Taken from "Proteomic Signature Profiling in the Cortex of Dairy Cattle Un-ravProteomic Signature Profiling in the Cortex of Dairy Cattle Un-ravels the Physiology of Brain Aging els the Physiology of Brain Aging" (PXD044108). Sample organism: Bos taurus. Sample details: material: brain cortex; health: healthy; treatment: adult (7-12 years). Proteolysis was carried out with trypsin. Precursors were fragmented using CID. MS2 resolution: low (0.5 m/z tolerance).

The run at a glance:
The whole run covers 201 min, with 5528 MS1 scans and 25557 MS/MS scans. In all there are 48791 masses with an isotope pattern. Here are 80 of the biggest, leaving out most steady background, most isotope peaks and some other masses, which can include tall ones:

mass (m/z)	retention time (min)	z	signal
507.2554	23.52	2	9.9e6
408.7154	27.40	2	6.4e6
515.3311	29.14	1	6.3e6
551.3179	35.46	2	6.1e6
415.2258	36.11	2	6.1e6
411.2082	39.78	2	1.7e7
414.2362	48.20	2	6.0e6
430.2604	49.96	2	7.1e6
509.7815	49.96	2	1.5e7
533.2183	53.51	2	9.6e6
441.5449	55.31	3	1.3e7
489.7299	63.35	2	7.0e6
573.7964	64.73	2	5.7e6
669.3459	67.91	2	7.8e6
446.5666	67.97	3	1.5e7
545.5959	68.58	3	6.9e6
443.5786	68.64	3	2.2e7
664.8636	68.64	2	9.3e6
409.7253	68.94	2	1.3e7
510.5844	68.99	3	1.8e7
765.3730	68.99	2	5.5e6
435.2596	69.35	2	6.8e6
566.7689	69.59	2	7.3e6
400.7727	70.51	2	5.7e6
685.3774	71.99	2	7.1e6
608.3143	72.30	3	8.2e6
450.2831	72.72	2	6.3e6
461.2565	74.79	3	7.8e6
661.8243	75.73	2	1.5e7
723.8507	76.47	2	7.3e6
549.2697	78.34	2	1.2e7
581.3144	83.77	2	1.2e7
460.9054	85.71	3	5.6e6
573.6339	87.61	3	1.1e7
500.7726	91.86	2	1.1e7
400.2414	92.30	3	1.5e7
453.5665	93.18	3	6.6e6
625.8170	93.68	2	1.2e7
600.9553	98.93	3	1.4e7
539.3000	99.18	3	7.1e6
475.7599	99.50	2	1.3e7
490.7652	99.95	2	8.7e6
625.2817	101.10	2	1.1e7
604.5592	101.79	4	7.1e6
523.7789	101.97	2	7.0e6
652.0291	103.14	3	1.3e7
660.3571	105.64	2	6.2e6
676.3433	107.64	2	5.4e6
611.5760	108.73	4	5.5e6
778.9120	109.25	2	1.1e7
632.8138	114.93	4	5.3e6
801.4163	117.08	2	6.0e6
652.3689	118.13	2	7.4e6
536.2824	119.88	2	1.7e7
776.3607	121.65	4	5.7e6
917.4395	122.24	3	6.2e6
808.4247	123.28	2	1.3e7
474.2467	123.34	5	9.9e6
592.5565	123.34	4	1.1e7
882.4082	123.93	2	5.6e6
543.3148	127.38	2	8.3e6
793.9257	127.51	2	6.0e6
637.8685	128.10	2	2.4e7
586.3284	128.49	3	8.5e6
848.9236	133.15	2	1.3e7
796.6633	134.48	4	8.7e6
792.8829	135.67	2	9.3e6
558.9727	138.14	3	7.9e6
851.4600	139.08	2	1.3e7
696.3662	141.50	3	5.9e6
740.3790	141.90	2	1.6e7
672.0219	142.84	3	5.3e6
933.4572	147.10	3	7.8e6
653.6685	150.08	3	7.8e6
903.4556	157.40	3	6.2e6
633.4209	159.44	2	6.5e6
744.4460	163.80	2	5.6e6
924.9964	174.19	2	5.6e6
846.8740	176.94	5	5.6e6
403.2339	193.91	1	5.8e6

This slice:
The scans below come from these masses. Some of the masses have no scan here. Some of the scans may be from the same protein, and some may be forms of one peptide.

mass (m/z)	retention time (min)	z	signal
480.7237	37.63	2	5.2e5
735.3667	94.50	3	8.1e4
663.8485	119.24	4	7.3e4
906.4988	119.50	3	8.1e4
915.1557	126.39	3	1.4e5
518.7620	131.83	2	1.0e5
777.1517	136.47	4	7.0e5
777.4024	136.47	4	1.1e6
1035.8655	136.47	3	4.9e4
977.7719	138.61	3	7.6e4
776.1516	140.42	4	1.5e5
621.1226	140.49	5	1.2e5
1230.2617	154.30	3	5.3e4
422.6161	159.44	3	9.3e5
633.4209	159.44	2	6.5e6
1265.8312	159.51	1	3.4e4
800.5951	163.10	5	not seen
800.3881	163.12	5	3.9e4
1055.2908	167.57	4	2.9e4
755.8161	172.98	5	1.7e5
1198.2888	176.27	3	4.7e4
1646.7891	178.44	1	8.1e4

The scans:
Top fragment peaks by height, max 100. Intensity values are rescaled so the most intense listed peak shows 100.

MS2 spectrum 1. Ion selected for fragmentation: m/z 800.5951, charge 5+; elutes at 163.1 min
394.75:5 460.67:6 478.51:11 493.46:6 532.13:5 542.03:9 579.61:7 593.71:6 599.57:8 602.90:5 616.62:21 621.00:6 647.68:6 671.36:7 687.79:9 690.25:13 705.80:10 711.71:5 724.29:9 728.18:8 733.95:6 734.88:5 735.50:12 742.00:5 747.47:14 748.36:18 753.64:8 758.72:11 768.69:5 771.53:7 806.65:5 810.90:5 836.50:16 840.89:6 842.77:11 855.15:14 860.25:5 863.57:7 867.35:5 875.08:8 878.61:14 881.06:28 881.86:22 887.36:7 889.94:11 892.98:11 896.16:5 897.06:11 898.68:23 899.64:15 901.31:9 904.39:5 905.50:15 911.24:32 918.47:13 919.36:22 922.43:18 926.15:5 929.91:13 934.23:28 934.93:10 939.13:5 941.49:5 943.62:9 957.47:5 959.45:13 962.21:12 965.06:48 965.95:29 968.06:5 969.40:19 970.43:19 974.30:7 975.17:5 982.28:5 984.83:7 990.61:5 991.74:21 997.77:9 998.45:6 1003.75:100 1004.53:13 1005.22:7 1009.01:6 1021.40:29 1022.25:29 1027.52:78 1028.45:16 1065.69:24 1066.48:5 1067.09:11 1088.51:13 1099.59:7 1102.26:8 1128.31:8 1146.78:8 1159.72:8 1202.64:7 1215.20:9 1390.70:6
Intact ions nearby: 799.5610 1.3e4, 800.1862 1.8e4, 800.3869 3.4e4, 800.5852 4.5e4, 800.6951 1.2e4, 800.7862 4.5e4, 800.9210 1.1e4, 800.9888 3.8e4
Top candidate: HQVLEQALADYAQTIHQLAASSQDMIDHEHPENTR via the M+2 peak
Confidence: 0.65
Alternative assignments: HQVLEQALADYAQ[+0.9840]TIHQLAASSQDMIDHEHPENTR via the M+1 peak, probability 0.20; HQVLEQALADYAQTIHQ[+0.9840]LAASSQDMIDHEHPENTR via the M+1 peak, probability 0.05
Protein: Spectrin beta chain (SPTBN2, A0AAA9TLS4)
Identified fragments (first sequence): 735.50 = b6 or y6-H2O | 747.47 = y12++ | 855.15 = y14++ | 898.68 = y15++ | 919.36 = b8 | 965.06 = y25+++ or b17-H2O++ | 969.40 = y17++ | 990.61 = b9 | 1088.51 = b10-NH3 or y29+++ | 1215.20 = y21++

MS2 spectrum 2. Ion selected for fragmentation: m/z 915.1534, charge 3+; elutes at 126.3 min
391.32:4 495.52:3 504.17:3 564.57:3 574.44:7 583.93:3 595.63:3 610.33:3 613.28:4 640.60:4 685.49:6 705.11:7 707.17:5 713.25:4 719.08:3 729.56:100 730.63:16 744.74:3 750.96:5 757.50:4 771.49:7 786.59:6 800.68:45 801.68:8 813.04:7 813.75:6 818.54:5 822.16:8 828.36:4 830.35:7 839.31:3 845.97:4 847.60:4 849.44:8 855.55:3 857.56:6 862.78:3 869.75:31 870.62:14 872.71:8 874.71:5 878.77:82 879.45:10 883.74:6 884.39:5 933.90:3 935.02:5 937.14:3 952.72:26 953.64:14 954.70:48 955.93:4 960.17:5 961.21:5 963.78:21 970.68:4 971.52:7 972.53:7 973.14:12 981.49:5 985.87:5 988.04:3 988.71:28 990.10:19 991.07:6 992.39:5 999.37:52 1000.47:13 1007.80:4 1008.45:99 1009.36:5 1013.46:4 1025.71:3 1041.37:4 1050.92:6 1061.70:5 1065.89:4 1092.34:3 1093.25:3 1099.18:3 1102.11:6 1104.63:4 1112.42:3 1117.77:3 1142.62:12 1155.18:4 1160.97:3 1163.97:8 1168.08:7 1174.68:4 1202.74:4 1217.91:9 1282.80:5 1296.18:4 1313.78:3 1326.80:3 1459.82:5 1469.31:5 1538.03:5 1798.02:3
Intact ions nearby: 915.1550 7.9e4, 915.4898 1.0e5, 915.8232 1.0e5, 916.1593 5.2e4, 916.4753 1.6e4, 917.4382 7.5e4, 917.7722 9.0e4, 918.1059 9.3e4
Top candidate: RPLGNFTPPPTYAETLSTAPLTSGVR
Confidence: 0.90
Protein: Synaptopodin (SYNPO, E1BA93)
Identified fragments: 685.49 = b6 | 707.17 = b13++ | 729.56 = y7 | 730.63 = y7 M+1 | 771.49 = b14++ | 786.59 = b7 | 800.68 = y8 | 801.68 = y8 M+1 | 822.16 = b15++ | 869.75 = b16-H2O++ | 878.77 = b16++ | 952.72 = a9 | 963.78 = b18-H2O++ or b9-NH3 | 988.71 = y10 | 999.37 = b19-H2O++ | 1008.45 = b19++ | 1163.97 = b22++ | 1202.74 = y12

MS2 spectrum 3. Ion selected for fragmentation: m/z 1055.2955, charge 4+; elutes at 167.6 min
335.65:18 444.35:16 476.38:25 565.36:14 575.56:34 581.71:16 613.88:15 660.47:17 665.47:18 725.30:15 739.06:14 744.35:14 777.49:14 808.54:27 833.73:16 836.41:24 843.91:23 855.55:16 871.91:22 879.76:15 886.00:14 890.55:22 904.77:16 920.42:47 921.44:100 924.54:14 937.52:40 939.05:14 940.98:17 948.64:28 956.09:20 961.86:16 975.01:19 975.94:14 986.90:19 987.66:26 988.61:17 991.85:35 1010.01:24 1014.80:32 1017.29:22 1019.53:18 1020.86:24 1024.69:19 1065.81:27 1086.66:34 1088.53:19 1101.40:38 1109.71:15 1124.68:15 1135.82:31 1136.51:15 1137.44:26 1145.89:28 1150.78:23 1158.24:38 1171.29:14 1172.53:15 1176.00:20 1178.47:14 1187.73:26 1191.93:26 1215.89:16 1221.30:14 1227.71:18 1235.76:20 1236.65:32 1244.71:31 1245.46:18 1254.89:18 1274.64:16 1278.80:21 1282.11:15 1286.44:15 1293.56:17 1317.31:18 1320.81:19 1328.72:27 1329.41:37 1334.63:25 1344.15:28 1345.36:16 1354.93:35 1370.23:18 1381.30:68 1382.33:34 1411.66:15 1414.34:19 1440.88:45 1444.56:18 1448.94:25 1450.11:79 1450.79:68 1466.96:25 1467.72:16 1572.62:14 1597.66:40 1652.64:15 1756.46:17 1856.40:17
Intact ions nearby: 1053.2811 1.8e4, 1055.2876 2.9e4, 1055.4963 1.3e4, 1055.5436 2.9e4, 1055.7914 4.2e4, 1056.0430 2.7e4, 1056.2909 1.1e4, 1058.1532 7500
Top candidate: EVTPISSSRPLGPDFMSSSLLIDVQLGAPVVSTEQEMSGR via the M+1 peak
Confidence: 0.55
Alternative assignments: EVTPISSSRPLGPDFMSSSLLIDVQ[+0.9840]LGAPVVSTEQEMSGR, probability 0.05
Protein: Synaptopodin (SYNPO, E1BA93), if the peptide is right
Identified fragments (first sequence): 660.47 = y12++ | 836.41 = y7 | 920.42 = y8-NH3 | 937.52 = y8 | 1101.40 = b21++ | 1158.24 = b22++ | 1215.89 = b23++ | 1329.41 = b25++ | 1414.34 = b27++ | 1440.88 = b28-H2O++ | 1448.94 = y27++ | 1450.11 = b28++ | 1597.66 = b31++

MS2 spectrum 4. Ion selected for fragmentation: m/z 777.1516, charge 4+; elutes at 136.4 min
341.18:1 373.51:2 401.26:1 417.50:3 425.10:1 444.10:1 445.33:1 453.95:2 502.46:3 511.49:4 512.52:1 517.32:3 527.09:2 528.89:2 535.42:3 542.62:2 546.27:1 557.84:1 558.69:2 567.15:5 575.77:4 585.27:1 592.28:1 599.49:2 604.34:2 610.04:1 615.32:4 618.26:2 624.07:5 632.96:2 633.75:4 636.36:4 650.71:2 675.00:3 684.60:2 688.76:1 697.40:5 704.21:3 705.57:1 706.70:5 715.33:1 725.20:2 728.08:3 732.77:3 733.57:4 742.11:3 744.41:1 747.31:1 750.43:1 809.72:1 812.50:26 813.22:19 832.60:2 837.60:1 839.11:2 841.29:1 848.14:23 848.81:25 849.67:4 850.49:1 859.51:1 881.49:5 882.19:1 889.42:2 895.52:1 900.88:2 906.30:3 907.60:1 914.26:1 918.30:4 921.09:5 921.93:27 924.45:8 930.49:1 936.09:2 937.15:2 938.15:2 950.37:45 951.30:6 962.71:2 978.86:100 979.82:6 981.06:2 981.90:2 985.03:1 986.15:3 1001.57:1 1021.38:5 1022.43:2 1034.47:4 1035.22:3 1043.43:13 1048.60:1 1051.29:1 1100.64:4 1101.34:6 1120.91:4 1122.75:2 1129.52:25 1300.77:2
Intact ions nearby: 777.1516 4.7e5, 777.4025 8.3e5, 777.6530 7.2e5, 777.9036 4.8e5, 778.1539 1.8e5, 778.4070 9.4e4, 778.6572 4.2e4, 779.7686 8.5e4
Top candidate: YGKDATNVGDEGGFAPNILENKEALELLK
Confidence: 0.99
Protein: Alpha-enolase (ENO1, Q9XSJ4)
Identified fragments: 615.32 = y5 | 636.36 = b6 | 812.50 = y14++ | 848.14 = y15++ | 906.30 = b9 | 921.93 = y16++ | 950.37 = y17++ | 978.86 = y18++ | 1021.38 = b10 | 1022.43 = b10 M+1 | 1043.43 = y19++ | 1100.64 = y20++ | 1129.52 = y21++

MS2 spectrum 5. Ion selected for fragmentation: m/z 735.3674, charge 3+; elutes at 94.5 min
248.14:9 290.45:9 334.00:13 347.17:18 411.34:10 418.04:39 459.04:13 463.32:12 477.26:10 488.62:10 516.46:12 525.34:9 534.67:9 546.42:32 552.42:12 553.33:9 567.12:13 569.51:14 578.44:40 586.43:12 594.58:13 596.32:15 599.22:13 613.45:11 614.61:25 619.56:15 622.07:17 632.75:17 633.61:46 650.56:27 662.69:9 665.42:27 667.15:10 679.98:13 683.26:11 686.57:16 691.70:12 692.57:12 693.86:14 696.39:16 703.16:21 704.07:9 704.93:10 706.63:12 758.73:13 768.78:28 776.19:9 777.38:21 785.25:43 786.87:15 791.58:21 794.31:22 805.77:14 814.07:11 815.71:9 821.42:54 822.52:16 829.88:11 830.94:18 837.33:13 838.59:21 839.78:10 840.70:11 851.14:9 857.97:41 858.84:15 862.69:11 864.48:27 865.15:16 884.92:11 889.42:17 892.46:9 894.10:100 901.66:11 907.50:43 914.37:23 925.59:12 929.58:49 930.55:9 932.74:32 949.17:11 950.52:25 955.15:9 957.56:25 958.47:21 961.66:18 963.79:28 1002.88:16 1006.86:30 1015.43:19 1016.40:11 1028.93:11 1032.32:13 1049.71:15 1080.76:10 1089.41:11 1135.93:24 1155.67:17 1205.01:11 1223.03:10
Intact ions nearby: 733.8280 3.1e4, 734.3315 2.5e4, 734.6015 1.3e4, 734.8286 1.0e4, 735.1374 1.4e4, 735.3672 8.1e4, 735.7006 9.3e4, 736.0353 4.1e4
Top candidate: KAEGAALTN[+0.9840]AAGVVESTSQAGDR
Confidence: 0.80
Protein: Protein kinase C and casein kinase substrate in neurons protein 1 (PACSIN1, A7MBI0), if the peptide is right
Identified fragments: 347.17 = y3 | 418.04 = y4 | 546.42 = y5 | 578.44 = b13++ | 633.61 = y6 | 821.42 = y8 | 822.52 = y8 M+1 | 894.10 = b19++ | 929.58 = b20++ | 950.52 = y9 | 1049.71 = y10 | 1155.67 = b13

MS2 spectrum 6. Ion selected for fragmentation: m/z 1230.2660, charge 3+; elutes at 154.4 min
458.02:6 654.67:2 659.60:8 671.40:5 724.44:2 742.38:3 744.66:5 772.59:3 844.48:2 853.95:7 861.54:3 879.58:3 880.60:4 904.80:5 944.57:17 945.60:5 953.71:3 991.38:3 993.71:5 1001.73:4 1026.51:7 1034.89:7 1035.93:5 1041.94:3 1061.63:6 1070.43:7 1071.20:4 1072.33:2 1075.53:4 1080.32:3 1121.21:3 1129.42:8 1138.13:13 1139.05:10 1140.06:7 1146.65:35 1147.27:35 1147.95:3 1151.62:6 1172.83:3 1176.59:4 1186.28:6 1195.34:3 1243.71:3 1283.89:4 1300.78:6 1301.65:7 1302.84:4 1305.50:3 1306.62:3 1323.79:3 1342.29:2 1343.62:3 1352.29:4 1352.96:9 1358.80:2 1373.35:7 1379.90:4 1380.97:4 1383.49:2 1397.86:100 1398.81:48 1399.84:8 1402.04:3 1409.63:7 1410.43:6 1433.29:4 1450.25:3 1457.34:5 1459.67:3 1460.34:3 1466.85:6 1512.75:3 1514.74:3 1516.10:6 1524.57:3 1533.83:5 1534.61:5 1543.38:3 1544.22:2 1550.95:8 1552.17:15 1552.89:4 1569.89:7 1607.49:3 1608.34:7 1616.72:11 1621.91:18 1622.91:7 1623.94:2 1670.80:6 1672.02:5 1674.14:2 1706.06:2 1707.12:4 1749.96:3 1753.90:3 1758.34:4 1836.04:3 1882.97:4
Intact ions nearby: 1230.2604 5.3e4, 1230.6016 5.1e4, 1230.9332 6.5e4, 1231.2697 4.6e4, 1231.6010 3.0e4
Top candidate: [+42.0106]-TENAEGDLNSNLLHAPYHTGDPQLDTAIGQWLR
Confidence: 0.99
Protein: PGM2L1 protein (PGM2L1, A5PKH8)
Identified fragments: 659.60 = y5 | 742.38 = b7-NH3 | 772.59 = y6 | 904.80 = y16++ | 944.57 = y8 | 945.60 = y8 M+1 | 1146.65 = b21++ | 1172.83 = y10 | 1352.29 = y24++ | 1373.35 = b25++ | 1379.90 = y12-H2O | 1397.86 = y12 | 1398.81 = y12 M+1 | 1512.75 = y13 | 1533.83 = b14-NH3 | 1550.95 = b14 | 1552.17 = y28++ | 1569.89 = y14 | 1616.72 = y29++ | 1621.91 = b15 | 1622.91 = b15 M+1

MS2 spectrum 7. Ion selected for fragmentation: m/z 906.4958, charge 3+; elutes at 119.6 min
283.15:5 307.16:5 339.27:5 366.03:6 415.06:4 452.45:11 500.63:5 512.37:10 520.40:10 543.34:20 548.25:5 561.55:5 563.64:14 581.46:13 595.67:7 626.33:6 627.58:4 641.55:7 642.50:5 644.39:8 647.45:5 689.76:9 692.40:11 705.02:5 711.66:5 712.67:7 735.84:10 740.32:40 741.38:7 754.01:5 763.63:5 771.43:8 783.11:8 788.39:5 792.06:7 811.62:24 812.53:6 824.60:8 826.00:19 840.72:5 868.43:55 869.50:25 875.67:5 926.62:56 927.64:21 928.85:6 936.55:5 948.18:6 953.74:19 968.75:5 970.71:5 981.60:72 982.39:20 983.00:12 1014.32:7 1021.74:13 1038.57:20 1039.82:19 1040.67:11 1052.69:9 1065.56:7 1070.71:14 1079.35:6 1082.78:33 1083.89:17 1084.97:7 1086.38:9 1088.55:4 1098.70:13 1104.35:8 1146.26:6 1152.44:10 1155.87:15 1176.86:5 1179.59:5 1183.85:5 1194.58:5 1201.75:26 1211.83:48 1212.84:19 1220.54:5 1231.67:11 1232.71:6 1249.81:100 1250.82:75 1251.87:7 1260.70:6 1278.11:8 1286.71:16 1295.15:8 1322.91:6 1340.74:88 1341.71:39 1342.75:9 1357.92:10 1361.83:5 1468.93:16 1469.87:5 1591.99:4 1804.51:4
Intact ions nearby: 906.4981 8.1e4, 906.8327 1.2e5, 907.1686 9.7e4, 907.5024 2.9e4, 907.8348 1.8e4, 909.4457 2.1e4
Top candidate: [+42.0106]-AELREVQITEEKPLLPGQTPEVAK
Confidence: 0.99
Protein: Protein NDRG2 (NDRG2, Q3ZBA8)
Identified fragments: 512.37 = b4 | 520.40 = y10++ | 543.34 = y5 | 641.55 = b5 | 644.39 = y6 | 689.76 = y13++ | 692.40 = b18+++ | 740.32 = b6 | 741.38 = b6 M+1 | 754.01 = y14++ | 811.62 = y8-H2O | 826.00 = y22+++ | 868.43 = b7 | 869.50 = b7 M+1 | 926.62 = y9 | 927.64 = y9 M+1 | 981.60 = b8 | 1021.74 = y10-H2O | 1065.56 = b9-NH3 | 1082.78 = b9 | 1083.89 = b9 M+1 | 1211.83 = b10 | 1212.84 = b10 M+1 | 1249.81 = y12 | 1340.74 = b11 | 1341.71 = b11 M+1 | 1468.93 = b12 | 1469.87 = b12 M+1

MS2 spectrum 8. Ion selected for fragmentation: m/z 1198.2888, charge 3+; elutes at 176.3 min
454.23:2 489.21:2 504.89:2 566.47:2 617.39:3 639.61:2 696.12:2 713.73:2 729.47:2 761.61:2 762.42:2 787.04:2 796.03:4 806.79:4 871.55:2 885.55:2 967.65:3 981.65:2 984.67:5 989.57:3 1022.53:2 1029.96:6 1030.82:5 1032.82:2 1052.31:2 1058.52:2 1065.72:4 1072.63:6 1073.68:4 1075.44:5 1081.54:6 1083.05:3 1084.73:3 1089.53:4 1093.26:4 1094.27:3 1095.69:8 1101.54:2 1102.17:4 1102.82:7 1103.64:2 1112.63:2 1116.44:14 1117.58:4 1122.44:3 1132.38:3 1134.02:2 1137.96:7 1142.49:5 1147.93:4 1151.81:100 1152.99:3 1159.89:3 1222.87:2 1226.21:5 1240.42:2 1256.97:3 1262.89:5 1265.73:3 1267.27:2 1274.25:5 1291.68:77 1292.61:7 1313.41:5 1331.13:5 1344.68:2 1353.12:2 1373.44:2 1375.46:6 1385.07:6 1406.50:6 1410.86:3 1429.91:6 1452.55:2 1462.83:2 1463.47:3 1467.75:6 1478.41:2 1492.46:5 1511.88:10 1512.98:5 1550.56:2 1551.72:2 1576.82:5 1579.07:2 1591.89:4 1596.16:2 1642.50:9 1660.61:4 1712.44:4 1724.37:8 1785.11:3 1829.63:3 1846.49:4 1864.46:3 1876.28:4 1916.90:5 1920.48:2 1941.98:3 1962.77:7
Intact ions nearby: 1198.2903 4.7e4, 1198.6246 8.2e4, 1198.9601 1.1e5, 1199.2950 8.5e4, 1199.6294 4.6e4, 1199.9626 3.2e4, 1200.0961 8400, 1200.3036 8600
Top candidate: LIFGDALLMEPLDKYPLESGVPLPSPMDLMYK
Confidence: 0.90
Protein: 1-phosphatidylinositol 4,5-bisphosphate phosphodiesterase beta-1 (PLCB1, P10894)
Identified fragments: 617.39 = b6 | 984.67 = y8 | 1081.54 = y9 | 1083.05 = y19++ | 1102.17 = b20++ | 1151.81 = b21++ | 1291.68 = y11 | 1292.61 = y11 M+1 | 1410.86 = b13-H2O | 1462.83 = b27++ | 1576.82 = b29++ | 1642.50 = b30++

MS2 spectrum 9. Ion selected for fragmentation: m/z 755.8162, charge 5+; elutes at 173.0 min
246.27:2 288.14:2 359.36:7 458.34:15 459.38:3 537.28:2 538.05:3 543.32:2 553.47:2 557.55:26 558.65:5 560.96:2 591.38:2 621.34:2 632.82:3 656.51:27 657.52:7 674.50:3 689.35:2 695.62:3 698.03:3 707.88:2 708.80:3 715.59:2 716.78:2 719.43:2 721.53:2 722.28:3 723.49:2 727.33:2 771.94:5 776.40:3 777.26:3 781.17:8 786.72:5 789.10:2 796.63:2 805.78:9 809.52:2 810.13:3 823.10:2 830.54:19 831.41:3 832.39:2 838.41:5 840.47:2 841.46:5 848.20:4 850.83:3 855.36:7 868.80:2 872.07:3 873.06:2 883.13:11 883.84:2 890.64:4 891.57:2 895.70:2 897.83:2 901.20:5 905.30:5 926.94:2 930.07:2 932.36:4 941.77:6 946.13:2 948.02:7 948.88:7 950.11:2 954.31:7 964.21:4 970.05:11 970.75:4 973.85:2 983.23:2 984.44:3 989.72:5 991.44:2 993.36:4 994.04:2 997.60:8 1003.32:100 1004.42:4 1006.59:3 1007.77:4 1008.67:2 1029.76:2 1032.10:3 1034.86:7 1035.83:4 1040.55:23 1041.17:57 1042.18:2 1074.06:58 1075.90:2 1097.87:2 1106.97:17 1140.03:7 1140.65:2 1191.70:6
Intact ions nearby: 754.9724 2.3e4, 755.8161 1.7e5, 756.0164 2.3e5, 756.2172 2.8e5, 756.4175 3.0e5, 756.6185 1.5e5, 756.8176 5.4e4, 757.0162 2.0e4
Top candidate: GTFAALSELHC[+57.0215]DKLHVDPENFKLLGNVLVVVLAR
Confidence: 0.90
Protein: Hemoglobin subunit beta (HBB, P02070) (or a close relative)
Identified fragments: 246.27 = y2 | 359.36 = y3 | 458.34 = y4 | 459.38 = y4 M+1 | 557.55 = y5 | 558.65 = y5 M+1 | 656.51 = y6 | 657.52 = y6 M+1 | 970.05 = b26+++ | 1003.32 = b27+++ | 1040.55 = b28+++ | 1074.06 = b29+++ | 1106.97 = b30+++

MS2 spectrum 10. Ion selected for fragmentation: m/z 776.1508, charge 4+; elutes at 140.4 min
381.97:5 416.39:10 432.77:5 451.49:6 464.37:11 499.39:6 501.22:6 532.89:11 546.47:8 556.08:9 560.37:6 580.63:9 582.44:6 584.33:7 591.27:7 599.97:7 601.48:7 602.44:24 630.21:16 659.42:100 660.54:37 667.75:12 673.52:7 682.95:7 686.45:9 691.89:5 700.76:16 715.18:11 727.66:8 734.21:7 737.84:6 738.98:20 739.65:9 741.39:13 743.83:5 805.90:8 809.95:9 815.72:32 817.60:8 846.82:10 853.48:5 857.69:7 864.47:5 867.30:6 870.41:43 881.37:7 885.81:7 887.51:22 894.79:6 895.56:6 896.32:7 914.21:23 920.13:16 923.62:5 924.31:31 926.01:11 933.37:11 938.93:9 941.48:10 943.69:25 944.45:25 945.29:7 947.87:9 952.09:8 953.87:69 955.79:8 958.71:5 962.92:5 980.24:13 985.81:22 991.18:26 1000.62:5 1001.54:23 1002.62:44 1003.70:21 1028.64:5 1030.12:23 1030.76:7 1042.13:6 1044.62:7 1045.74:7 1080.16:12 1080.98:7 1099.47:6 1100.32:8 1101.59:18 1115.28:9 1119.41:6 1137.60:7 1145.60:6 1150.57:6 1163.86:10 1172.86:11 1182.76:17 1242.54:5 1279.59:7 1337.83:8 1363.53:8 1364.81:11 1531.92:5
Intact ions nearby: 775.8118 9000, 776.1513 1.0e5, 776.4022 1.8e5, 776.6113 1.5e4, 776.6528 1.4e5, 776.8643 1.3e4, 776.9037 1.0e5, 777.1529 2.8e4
Top candidate: MLTAEEKAAVTAFWSKVHVDEVGGEALGR
Confidence: 0.99
Protein: a variant or close relative of Hemoglobin subunit beta (HBB, P02070)
Identified fragments: 416.39 = y4 | 546.47 = b5 | 580.63 = y16+++ | 602.44 = y6 | 659.42 = y7 | 660.54 = y7 M+1 | 667.75 = b18+++ | 741.39 = y8-NH3 | 809.95 = b15-H2O++ or y23+++ | 870.41 = y16++ | 887.51 = y9 | 943.69 = y17++ | 991.18 = y28+++ | 1002.62 = y10 | 1003.70 = y10 M+1 | 1044.62 = b10 | 1101.59 = y11 | 1145.60 = b11 | 1163.86 = b21-H2O++ | 1172.86 = b21++ | 1337.83 = y13

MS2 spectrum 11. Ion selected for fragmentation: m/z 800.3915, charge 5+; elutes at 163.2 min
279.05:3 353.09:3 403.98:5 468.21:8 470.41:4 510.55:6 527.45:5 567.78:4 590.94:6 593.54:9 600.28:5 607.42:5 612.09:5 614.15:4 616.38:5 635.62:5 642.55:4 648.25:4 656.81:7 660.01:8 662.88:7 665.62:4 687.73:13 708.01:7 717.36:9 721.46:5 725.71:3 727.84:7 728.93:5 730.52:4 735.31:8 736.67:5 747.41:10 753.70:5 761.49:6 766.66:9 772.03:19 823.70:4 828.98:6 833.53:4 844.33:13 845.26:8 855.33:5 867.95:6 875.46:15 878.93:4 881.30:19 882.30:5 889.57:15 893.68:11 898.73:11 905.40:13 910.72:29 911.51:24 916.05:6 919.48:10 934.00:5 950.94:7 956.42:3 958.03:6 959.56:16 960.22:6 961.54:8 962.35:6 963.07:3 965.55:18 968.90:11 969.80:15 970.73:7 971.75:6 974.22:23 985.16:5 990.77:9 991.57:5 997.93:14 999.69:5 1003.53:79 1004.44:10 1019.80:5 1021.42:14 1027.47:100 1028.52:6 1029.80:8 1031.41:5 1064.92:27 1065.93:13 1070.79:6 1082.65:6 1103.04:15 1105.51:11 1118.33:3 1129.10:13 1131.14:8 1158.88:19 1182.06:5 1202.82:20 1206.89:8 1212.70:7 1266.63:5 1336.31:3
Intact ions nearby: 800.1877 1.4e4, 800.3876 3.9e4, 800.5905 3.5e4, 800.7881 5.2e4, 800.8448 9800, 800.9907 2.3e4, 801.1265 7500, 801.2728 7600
Top candidate: HQVLEQALADYAQTIHQLAASSQDMIDHEHPENTR via the M+1 peak
Confidence: 0.85
Alternative assignments: HQVLEQALADYAQTIHQLAASSQ[+0.9840]DMIDHEHPENTR, probability 0.10
Protein: Spectrin beta chain (SPTBN2, A0AAA9TLS4)
Identified fragments (first sequence): 607.42 = b5 | 616.38 = y5 | 687.73 = b18+++ | 717.36 = b6-H2O | 735.31 = b6 or y6-H2O | 747.41 = y12++ | 844.33 = y22+++ | 898.73 = y15++ | 919.48 = b8 | 969.80 = y17++ | 974.22 = b17++ | 1003.53 = y26+++ | 1105.51 = b10 | 1158.88 = y20++

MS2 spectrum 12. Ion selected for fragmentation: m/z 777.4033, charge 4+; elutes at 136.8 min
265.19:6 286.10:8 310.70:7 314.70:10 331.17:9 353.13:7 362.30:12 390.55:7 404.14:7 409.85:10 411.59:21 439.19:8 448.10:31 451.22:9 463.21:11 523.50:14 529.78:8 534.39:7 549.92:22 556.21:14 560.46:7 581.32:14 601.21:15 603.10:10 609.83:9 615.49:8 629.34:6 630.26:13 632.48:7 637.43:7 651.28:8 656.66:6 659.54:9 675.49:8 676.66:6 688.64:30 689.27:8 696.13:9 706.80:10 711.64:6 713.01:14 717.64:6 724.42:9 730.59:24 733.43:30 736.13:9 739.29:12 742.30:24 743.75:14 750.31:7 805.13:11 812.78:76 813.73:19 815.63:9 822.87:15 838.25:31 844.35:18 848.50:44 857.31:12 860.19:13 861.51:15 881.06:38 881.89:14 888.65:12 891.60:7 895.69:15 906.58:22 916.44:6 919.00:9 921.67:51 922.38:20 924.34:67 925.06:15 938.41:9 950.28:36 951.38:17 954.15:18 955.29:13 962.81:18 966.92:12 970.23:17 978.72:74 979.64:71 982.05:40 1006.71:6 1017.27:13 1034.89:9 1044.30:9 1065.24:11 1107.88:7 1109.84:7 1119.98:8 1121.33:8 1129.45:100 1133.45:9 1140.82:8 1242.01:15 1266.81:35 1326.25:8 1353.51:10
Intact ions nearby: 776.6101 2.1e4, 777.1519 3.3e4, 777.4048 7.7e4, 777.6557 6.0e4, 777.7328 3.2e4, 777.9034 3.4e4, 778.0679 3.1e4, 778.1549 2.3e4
Top candidate: YGKDATNVGDEGGFAPNILEN[+0.9840]KEALELLK
Confidence: 0.40
Alternative assignments: YGKDATNVGDEGGFAPNILENKEALELLK via the M+1 peak, probability 0.25; YGKDATNVGDEGGFAPN[+0.9840]ILENKEALELLK, probability 0.25
Protein: Alpha-enolase (ENO1, Q9XSJ4)
Identified fragments (first sequence): 331.17 = b3-H2O | 529.78 = y9++ | 615.49 = y5 | 742.30 = b15++ | 750.31 = b7 | 812.78 = y14++ | 815.63 = y7 | 848.50 = y15++ | 906.58 = b9 | 922.38 = y16++ | 950.28 = y17++ or b27+++ | 982.05 = y28+++ | 1129.45 = y21++ | 1133.45 = b11-NH3

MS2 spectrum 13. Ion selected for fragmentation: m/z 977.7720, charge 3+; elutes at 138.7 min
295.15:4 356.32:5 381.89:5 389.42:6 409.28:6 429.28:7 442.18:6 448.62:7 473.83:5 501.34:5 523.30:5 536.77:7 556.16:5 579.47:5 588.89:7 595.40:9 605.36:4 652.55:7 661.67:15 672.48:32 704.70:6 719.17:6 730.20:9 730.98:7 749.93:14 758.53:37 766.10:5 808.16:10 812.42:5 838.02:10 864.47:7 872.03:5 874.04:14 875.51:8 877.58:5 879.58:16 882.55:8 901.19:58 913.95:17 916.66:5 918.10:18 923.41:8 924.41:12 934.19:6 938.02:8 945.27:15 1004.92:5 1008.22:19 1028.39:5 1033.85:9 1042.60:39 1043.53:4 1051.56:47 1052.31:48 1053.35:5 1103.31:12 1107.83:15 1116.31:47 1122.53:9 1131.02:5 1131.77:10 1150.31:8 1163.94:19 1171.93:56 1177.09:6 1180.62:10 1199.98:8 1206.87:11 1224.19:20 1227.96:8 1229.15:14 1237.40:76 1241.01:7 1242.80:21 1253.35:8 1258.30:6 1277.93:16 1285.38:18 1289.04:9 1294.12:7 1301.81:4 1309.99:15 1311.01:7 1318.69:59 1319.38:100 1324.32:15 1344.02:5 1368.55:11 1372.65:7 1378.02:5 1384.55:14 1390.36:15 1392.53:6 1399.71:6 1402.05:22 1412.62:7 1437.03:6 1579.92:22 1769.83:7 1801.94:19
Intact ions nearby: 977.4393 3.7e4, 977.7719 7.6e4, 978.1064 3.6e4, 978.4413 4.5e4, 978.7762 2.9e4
Top candidate: YMYNQESVDWVGDHNEPLTGFSWR via the M+1 peak
Confidence: 0.40
Alternative assignments: YMYN[+0.9840]QESVDWVGDHNEPLTGFSWR, probability 0.30; YMYNQ[+0.9840]ESVDWVGDHNEPLTGFSWR, probability 0.15; YMYNQESVDWVGDHN[+0.9840]EPLTGFSWR, probability 0.10
Protein: Atlastin-1 (ATL1, Q58D72)
Identified fragments (first sequence): 295.15 = b2 | 595.40 = y4 | 672.48 = y17+++ or y11++ | 730.20 = y12++ | 758.53 = y13++ | 808.16 = y14++ | 879.58 = y22+++ | 901.19 = y15++ | 1008.22 = y17++ | 1042.60 = y18-H2O++ | 1051.56 = y18++ | 1116.31 = y19++ | 1131.02 = b19-H2O++ | 1237.40 = y21++ | 1285.38 = b22++ | 1318.69 = y22++ | 1384.55 = y23++

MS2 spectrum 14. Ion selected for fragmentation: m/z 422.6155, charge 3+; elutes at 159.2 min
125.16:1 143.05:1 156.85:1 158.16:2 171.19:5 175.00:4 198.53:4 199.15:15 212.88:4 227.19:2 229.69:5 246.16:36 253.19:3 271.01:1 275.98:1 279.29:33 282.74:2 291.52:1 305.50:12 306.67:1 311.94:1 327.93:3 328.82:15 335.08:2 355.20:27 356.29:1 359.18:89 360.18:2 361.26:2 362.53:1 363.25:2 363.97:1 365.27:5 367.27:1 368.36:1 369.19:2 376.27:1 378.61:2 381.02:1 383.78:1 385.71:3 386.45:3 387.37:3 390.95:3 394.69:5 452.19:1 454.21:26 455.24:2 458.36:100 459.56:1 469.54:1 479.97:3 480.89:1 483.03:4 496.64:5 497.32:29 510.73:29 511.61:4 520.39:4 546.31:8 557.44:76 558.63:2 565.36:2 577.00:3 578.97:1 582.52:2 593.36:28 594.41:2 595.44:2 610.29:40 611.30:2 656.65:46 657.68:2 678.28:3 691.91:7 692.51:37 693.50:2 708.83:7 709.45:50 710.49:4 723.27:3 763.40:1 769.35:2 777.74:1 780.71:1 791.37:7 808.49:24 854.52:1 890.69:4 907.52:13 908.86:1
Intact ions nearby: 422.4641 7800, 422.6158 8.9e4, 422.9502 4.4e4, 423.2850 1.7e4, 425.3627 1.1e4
Against scan 9, this peptide measures about 2509.22 Da lighter. Shared peaks include that scan's y2, y3, y4, y5 and y6.
Top candidate: LLGNVLVVVLAR
Confidence: 0.99
Protein: Hemoglobin subunit beta (HBB, P02070) (or a close relative)
Identified fragments: 175.00 = y1 | 199.15 = a2 | 229.69 = y4++ | 246.16 = y2 | 279.29 = y5++ | 305.50 = b6++ | 328.82 = y6++ | 355.20 = b7++ | 359.18 = y3 | 360.18 = y3 M+1 | 454.21 = b9++ | 458.36 = y4 | 497.32 = b5 | 510.73 = b10++ | 520.39 = y10++ | 546.31 = b11++ | 557.44 = y5 | 558.63 = y5 M+1 | 577.00 = y11++ | 593.36 = b6-NH3 | 594.41 = b6-NH3 M+1 | 610.29 = b6 | 611.30 = b6 M+1 | 656.65 = y6 | 657.68 = y6 M+1 | 709.45 = b7 | 710.49 = b7 M+1 | 808.49 = b8 | 907.52 = b9

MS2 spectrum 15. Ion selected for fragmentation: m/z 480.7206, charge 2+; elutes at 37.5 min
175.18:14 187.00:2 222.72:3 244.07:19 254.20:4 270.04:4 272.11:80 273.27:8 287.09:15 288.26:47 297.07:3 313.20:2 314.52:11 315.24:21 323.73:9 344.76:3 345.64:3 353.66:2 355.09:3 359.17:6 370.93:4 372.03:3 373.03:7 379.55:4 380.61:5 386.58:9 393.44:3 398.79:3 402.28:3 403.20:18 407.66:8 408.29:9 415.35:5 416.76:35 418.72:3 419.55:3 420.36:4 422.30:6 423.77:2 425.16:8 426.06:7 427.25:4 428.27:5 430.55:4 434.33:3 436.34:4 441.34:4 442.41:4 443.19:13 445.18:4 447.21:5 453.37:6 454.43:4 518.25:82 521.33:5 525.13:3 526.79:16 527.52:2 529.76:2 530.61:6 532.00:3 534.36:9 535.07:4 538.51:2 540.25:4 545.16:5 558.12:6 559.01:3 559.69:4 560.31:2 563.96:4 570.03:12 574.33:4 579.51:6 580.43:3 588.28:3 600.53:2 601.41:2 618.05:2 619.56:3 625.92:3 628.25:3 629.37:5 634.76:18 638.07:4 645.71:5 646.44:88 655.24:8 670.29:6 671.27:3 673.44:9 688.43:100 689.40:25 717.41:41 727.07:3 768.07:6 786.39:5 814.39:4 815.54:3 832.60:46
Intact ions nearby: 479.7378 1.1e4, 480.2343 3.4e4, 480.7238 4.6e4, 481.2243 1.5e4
Top candidate: GADAQDDLR
Confidence: 0.90
Protein: Protein kinase C and casein kinase substrate in neurons protein 1 (PACSIN1, A7MBI0)
Identified fragments: 175.18 = y1 | 244.07 = b3 | 288.26 = y2 | 315.24 = b4 | 323.73 = y5++ | 403.20 = y3 | 416.76 = y7++ | 425.16 = b5-H2O | 443.19 = b5 | 518.25 = y4 | 540.25 = b6-H2O | 646.44 = y5 | 655.24 = b7-H2O | 673.44 = b7 | 717.41 = y6 | 786.39 = b8 | 814.39 = y7-H2O | 815.54 = y7-H2O M+1 | 832.60 = y7

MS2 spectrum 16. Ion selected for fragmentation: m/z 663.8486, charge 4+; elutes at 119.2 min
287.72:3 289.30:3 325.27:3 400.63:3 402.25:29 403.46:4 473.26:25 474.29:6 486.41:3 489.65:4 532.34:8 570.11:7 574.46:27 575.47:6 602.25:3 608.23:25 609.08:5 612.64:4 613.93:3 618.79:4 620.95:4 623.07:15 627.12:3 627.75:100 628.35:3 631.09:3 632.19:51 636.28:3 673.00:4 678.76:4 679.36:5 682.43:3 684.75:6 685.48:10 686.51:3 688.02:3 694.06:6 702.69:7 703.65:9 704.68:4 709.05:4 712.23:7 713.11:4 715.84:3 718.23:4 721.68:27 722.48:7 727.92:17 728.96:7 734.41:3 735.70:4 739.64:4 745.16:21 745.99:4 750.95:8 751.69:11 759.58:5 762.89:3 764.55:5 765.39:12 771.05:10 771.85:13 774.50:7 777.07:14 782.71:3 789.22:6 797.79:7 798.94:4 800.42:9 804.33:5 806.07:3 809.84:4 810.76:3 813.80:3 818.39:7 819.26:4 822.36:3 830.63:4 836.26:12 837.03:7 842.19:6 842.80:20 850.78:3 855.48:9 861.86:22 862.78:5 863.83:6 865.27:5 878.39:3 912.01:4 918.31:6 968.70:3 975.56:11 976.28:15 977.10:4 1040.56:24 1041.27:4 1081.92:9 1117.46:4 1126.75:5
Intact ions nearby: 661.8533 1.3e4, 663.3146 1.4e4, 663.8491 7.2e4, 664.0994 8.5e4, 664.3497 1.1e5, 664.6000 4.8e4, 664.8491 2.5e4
Top candidate: AGPVQVLVVKDDHSFELDETALNR
Confidence: 0.99
Protein: Atlastin-1 (ATL1, Q58D72)
Identified fragments: 289.30 = y2 | 325.27 = b4 | 402.25 = y3 | 473.26 = y4 | 474.29 = y4 M+1 | 574.46 = y5 | 575.47 = y5 M+1 | 685.48 = y6-H2O | 686.51 = y6-H2O M+1 | 703.65 = y6 | 704.68 = y6 M+1 | 764.55 = b8 | 777.07 = y20+++ | 800.42 = y7-H2O | 818.39 = y7 | 819.26 = y7 M+1 | 861.86 = b16++ | 975.56 = b18++

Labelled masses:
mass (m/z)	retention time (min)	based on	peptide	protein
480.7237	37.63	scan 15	GADAQDDLR	PACSIN1
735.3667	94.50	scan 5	KAEGAALTN[+0.9840]AAGVVESTSQAGDR (uncertain)	PACSIN1, if the peptide is right
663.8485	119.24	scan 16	AGPVQVLVVKDDHSFELDETALNR	ATL1
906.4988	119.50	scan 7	[+42.0106]-AELREVQITEEKPLLPGQTPEVAK	NDRG2
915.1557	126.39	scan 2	RPLGNFTPPPTYAETLSTAPLTSGVR	SYNPO
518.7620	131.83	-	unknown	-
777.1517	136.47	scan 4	YGKDATNVGDEGGFAPNILENKEALELLK	ENO1
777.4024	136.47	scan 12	YGKDATNVGDEGGFAPNILEN[+0.9840]KEALELLK (modification uncertain)	ENO1
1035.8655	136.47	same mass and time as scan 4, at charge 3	YGKDATNVGDEGGFAPNILENKEALELLK	ENO1
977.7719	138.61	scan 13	YMYNQESVDWVGDHNEPLTGFSWR via the M+1 peak (uncertain)	ATL1
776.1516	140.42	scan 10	MLTAEEKAAVTAFWSKVHVDEVGGEALGR	a variant or close relative of HBB
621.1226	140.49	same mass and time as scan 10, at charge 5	MLTAEEKAAVTAFWSKVHVDEVGGEALGR	a variant or close relative of HBB
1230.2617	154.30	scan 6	[+42.0106]-TENAEGDLNSNLLHAPYHTGDPQLDTAIGQWLR	PGM2L1
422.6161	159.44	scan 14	LLGNVLVVVLAR	HBB (or a close relative)
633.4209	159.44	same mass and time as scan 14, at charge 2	LLGNVLVVVLAR	HBB (or a close relative)
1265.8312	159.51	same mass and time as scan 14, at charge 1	LLGNVLVVVLAR	HBB (or a close relative)
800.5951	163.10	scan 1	HQVLEQALADYAQTIHQLAASSQDMIDHEHPENTR via the M+2 peak (uncertain)	SPTBN2
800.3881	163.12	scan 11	HQVLEQALADYAQTIHQLAASSQDMIDHEHPENTR via the M+1 peak	SPTBN2
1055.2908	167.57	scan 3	EVTPISSSRPLGPDFMSSSLLIDVQLGAPVVSTEQEMSGR via the M+1 peak (uncertain)	SYNPO, if the peptide is right
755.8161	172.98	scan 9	GTFAALSELHC[+57.0215]DKLHVDPENFKLLGNVLVVVLAR	HBB (or a close relative)
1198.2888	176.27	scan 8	LIFGDALLMEPLDKYPLESGVPLPSPMDLMYK	PLCB1
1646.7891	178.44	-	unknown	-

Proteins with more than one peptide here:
- Scans 9, 10 and 14: 3 peptides of Hemoglobin subunit beta (HBB, P02070) or of its close relatives.
- Scans 13 and 16: 2 peptides of Atlastin-1 (ATL1, Q58D72). These scans cover residues 32-55 and 90-113 of its 558 residues.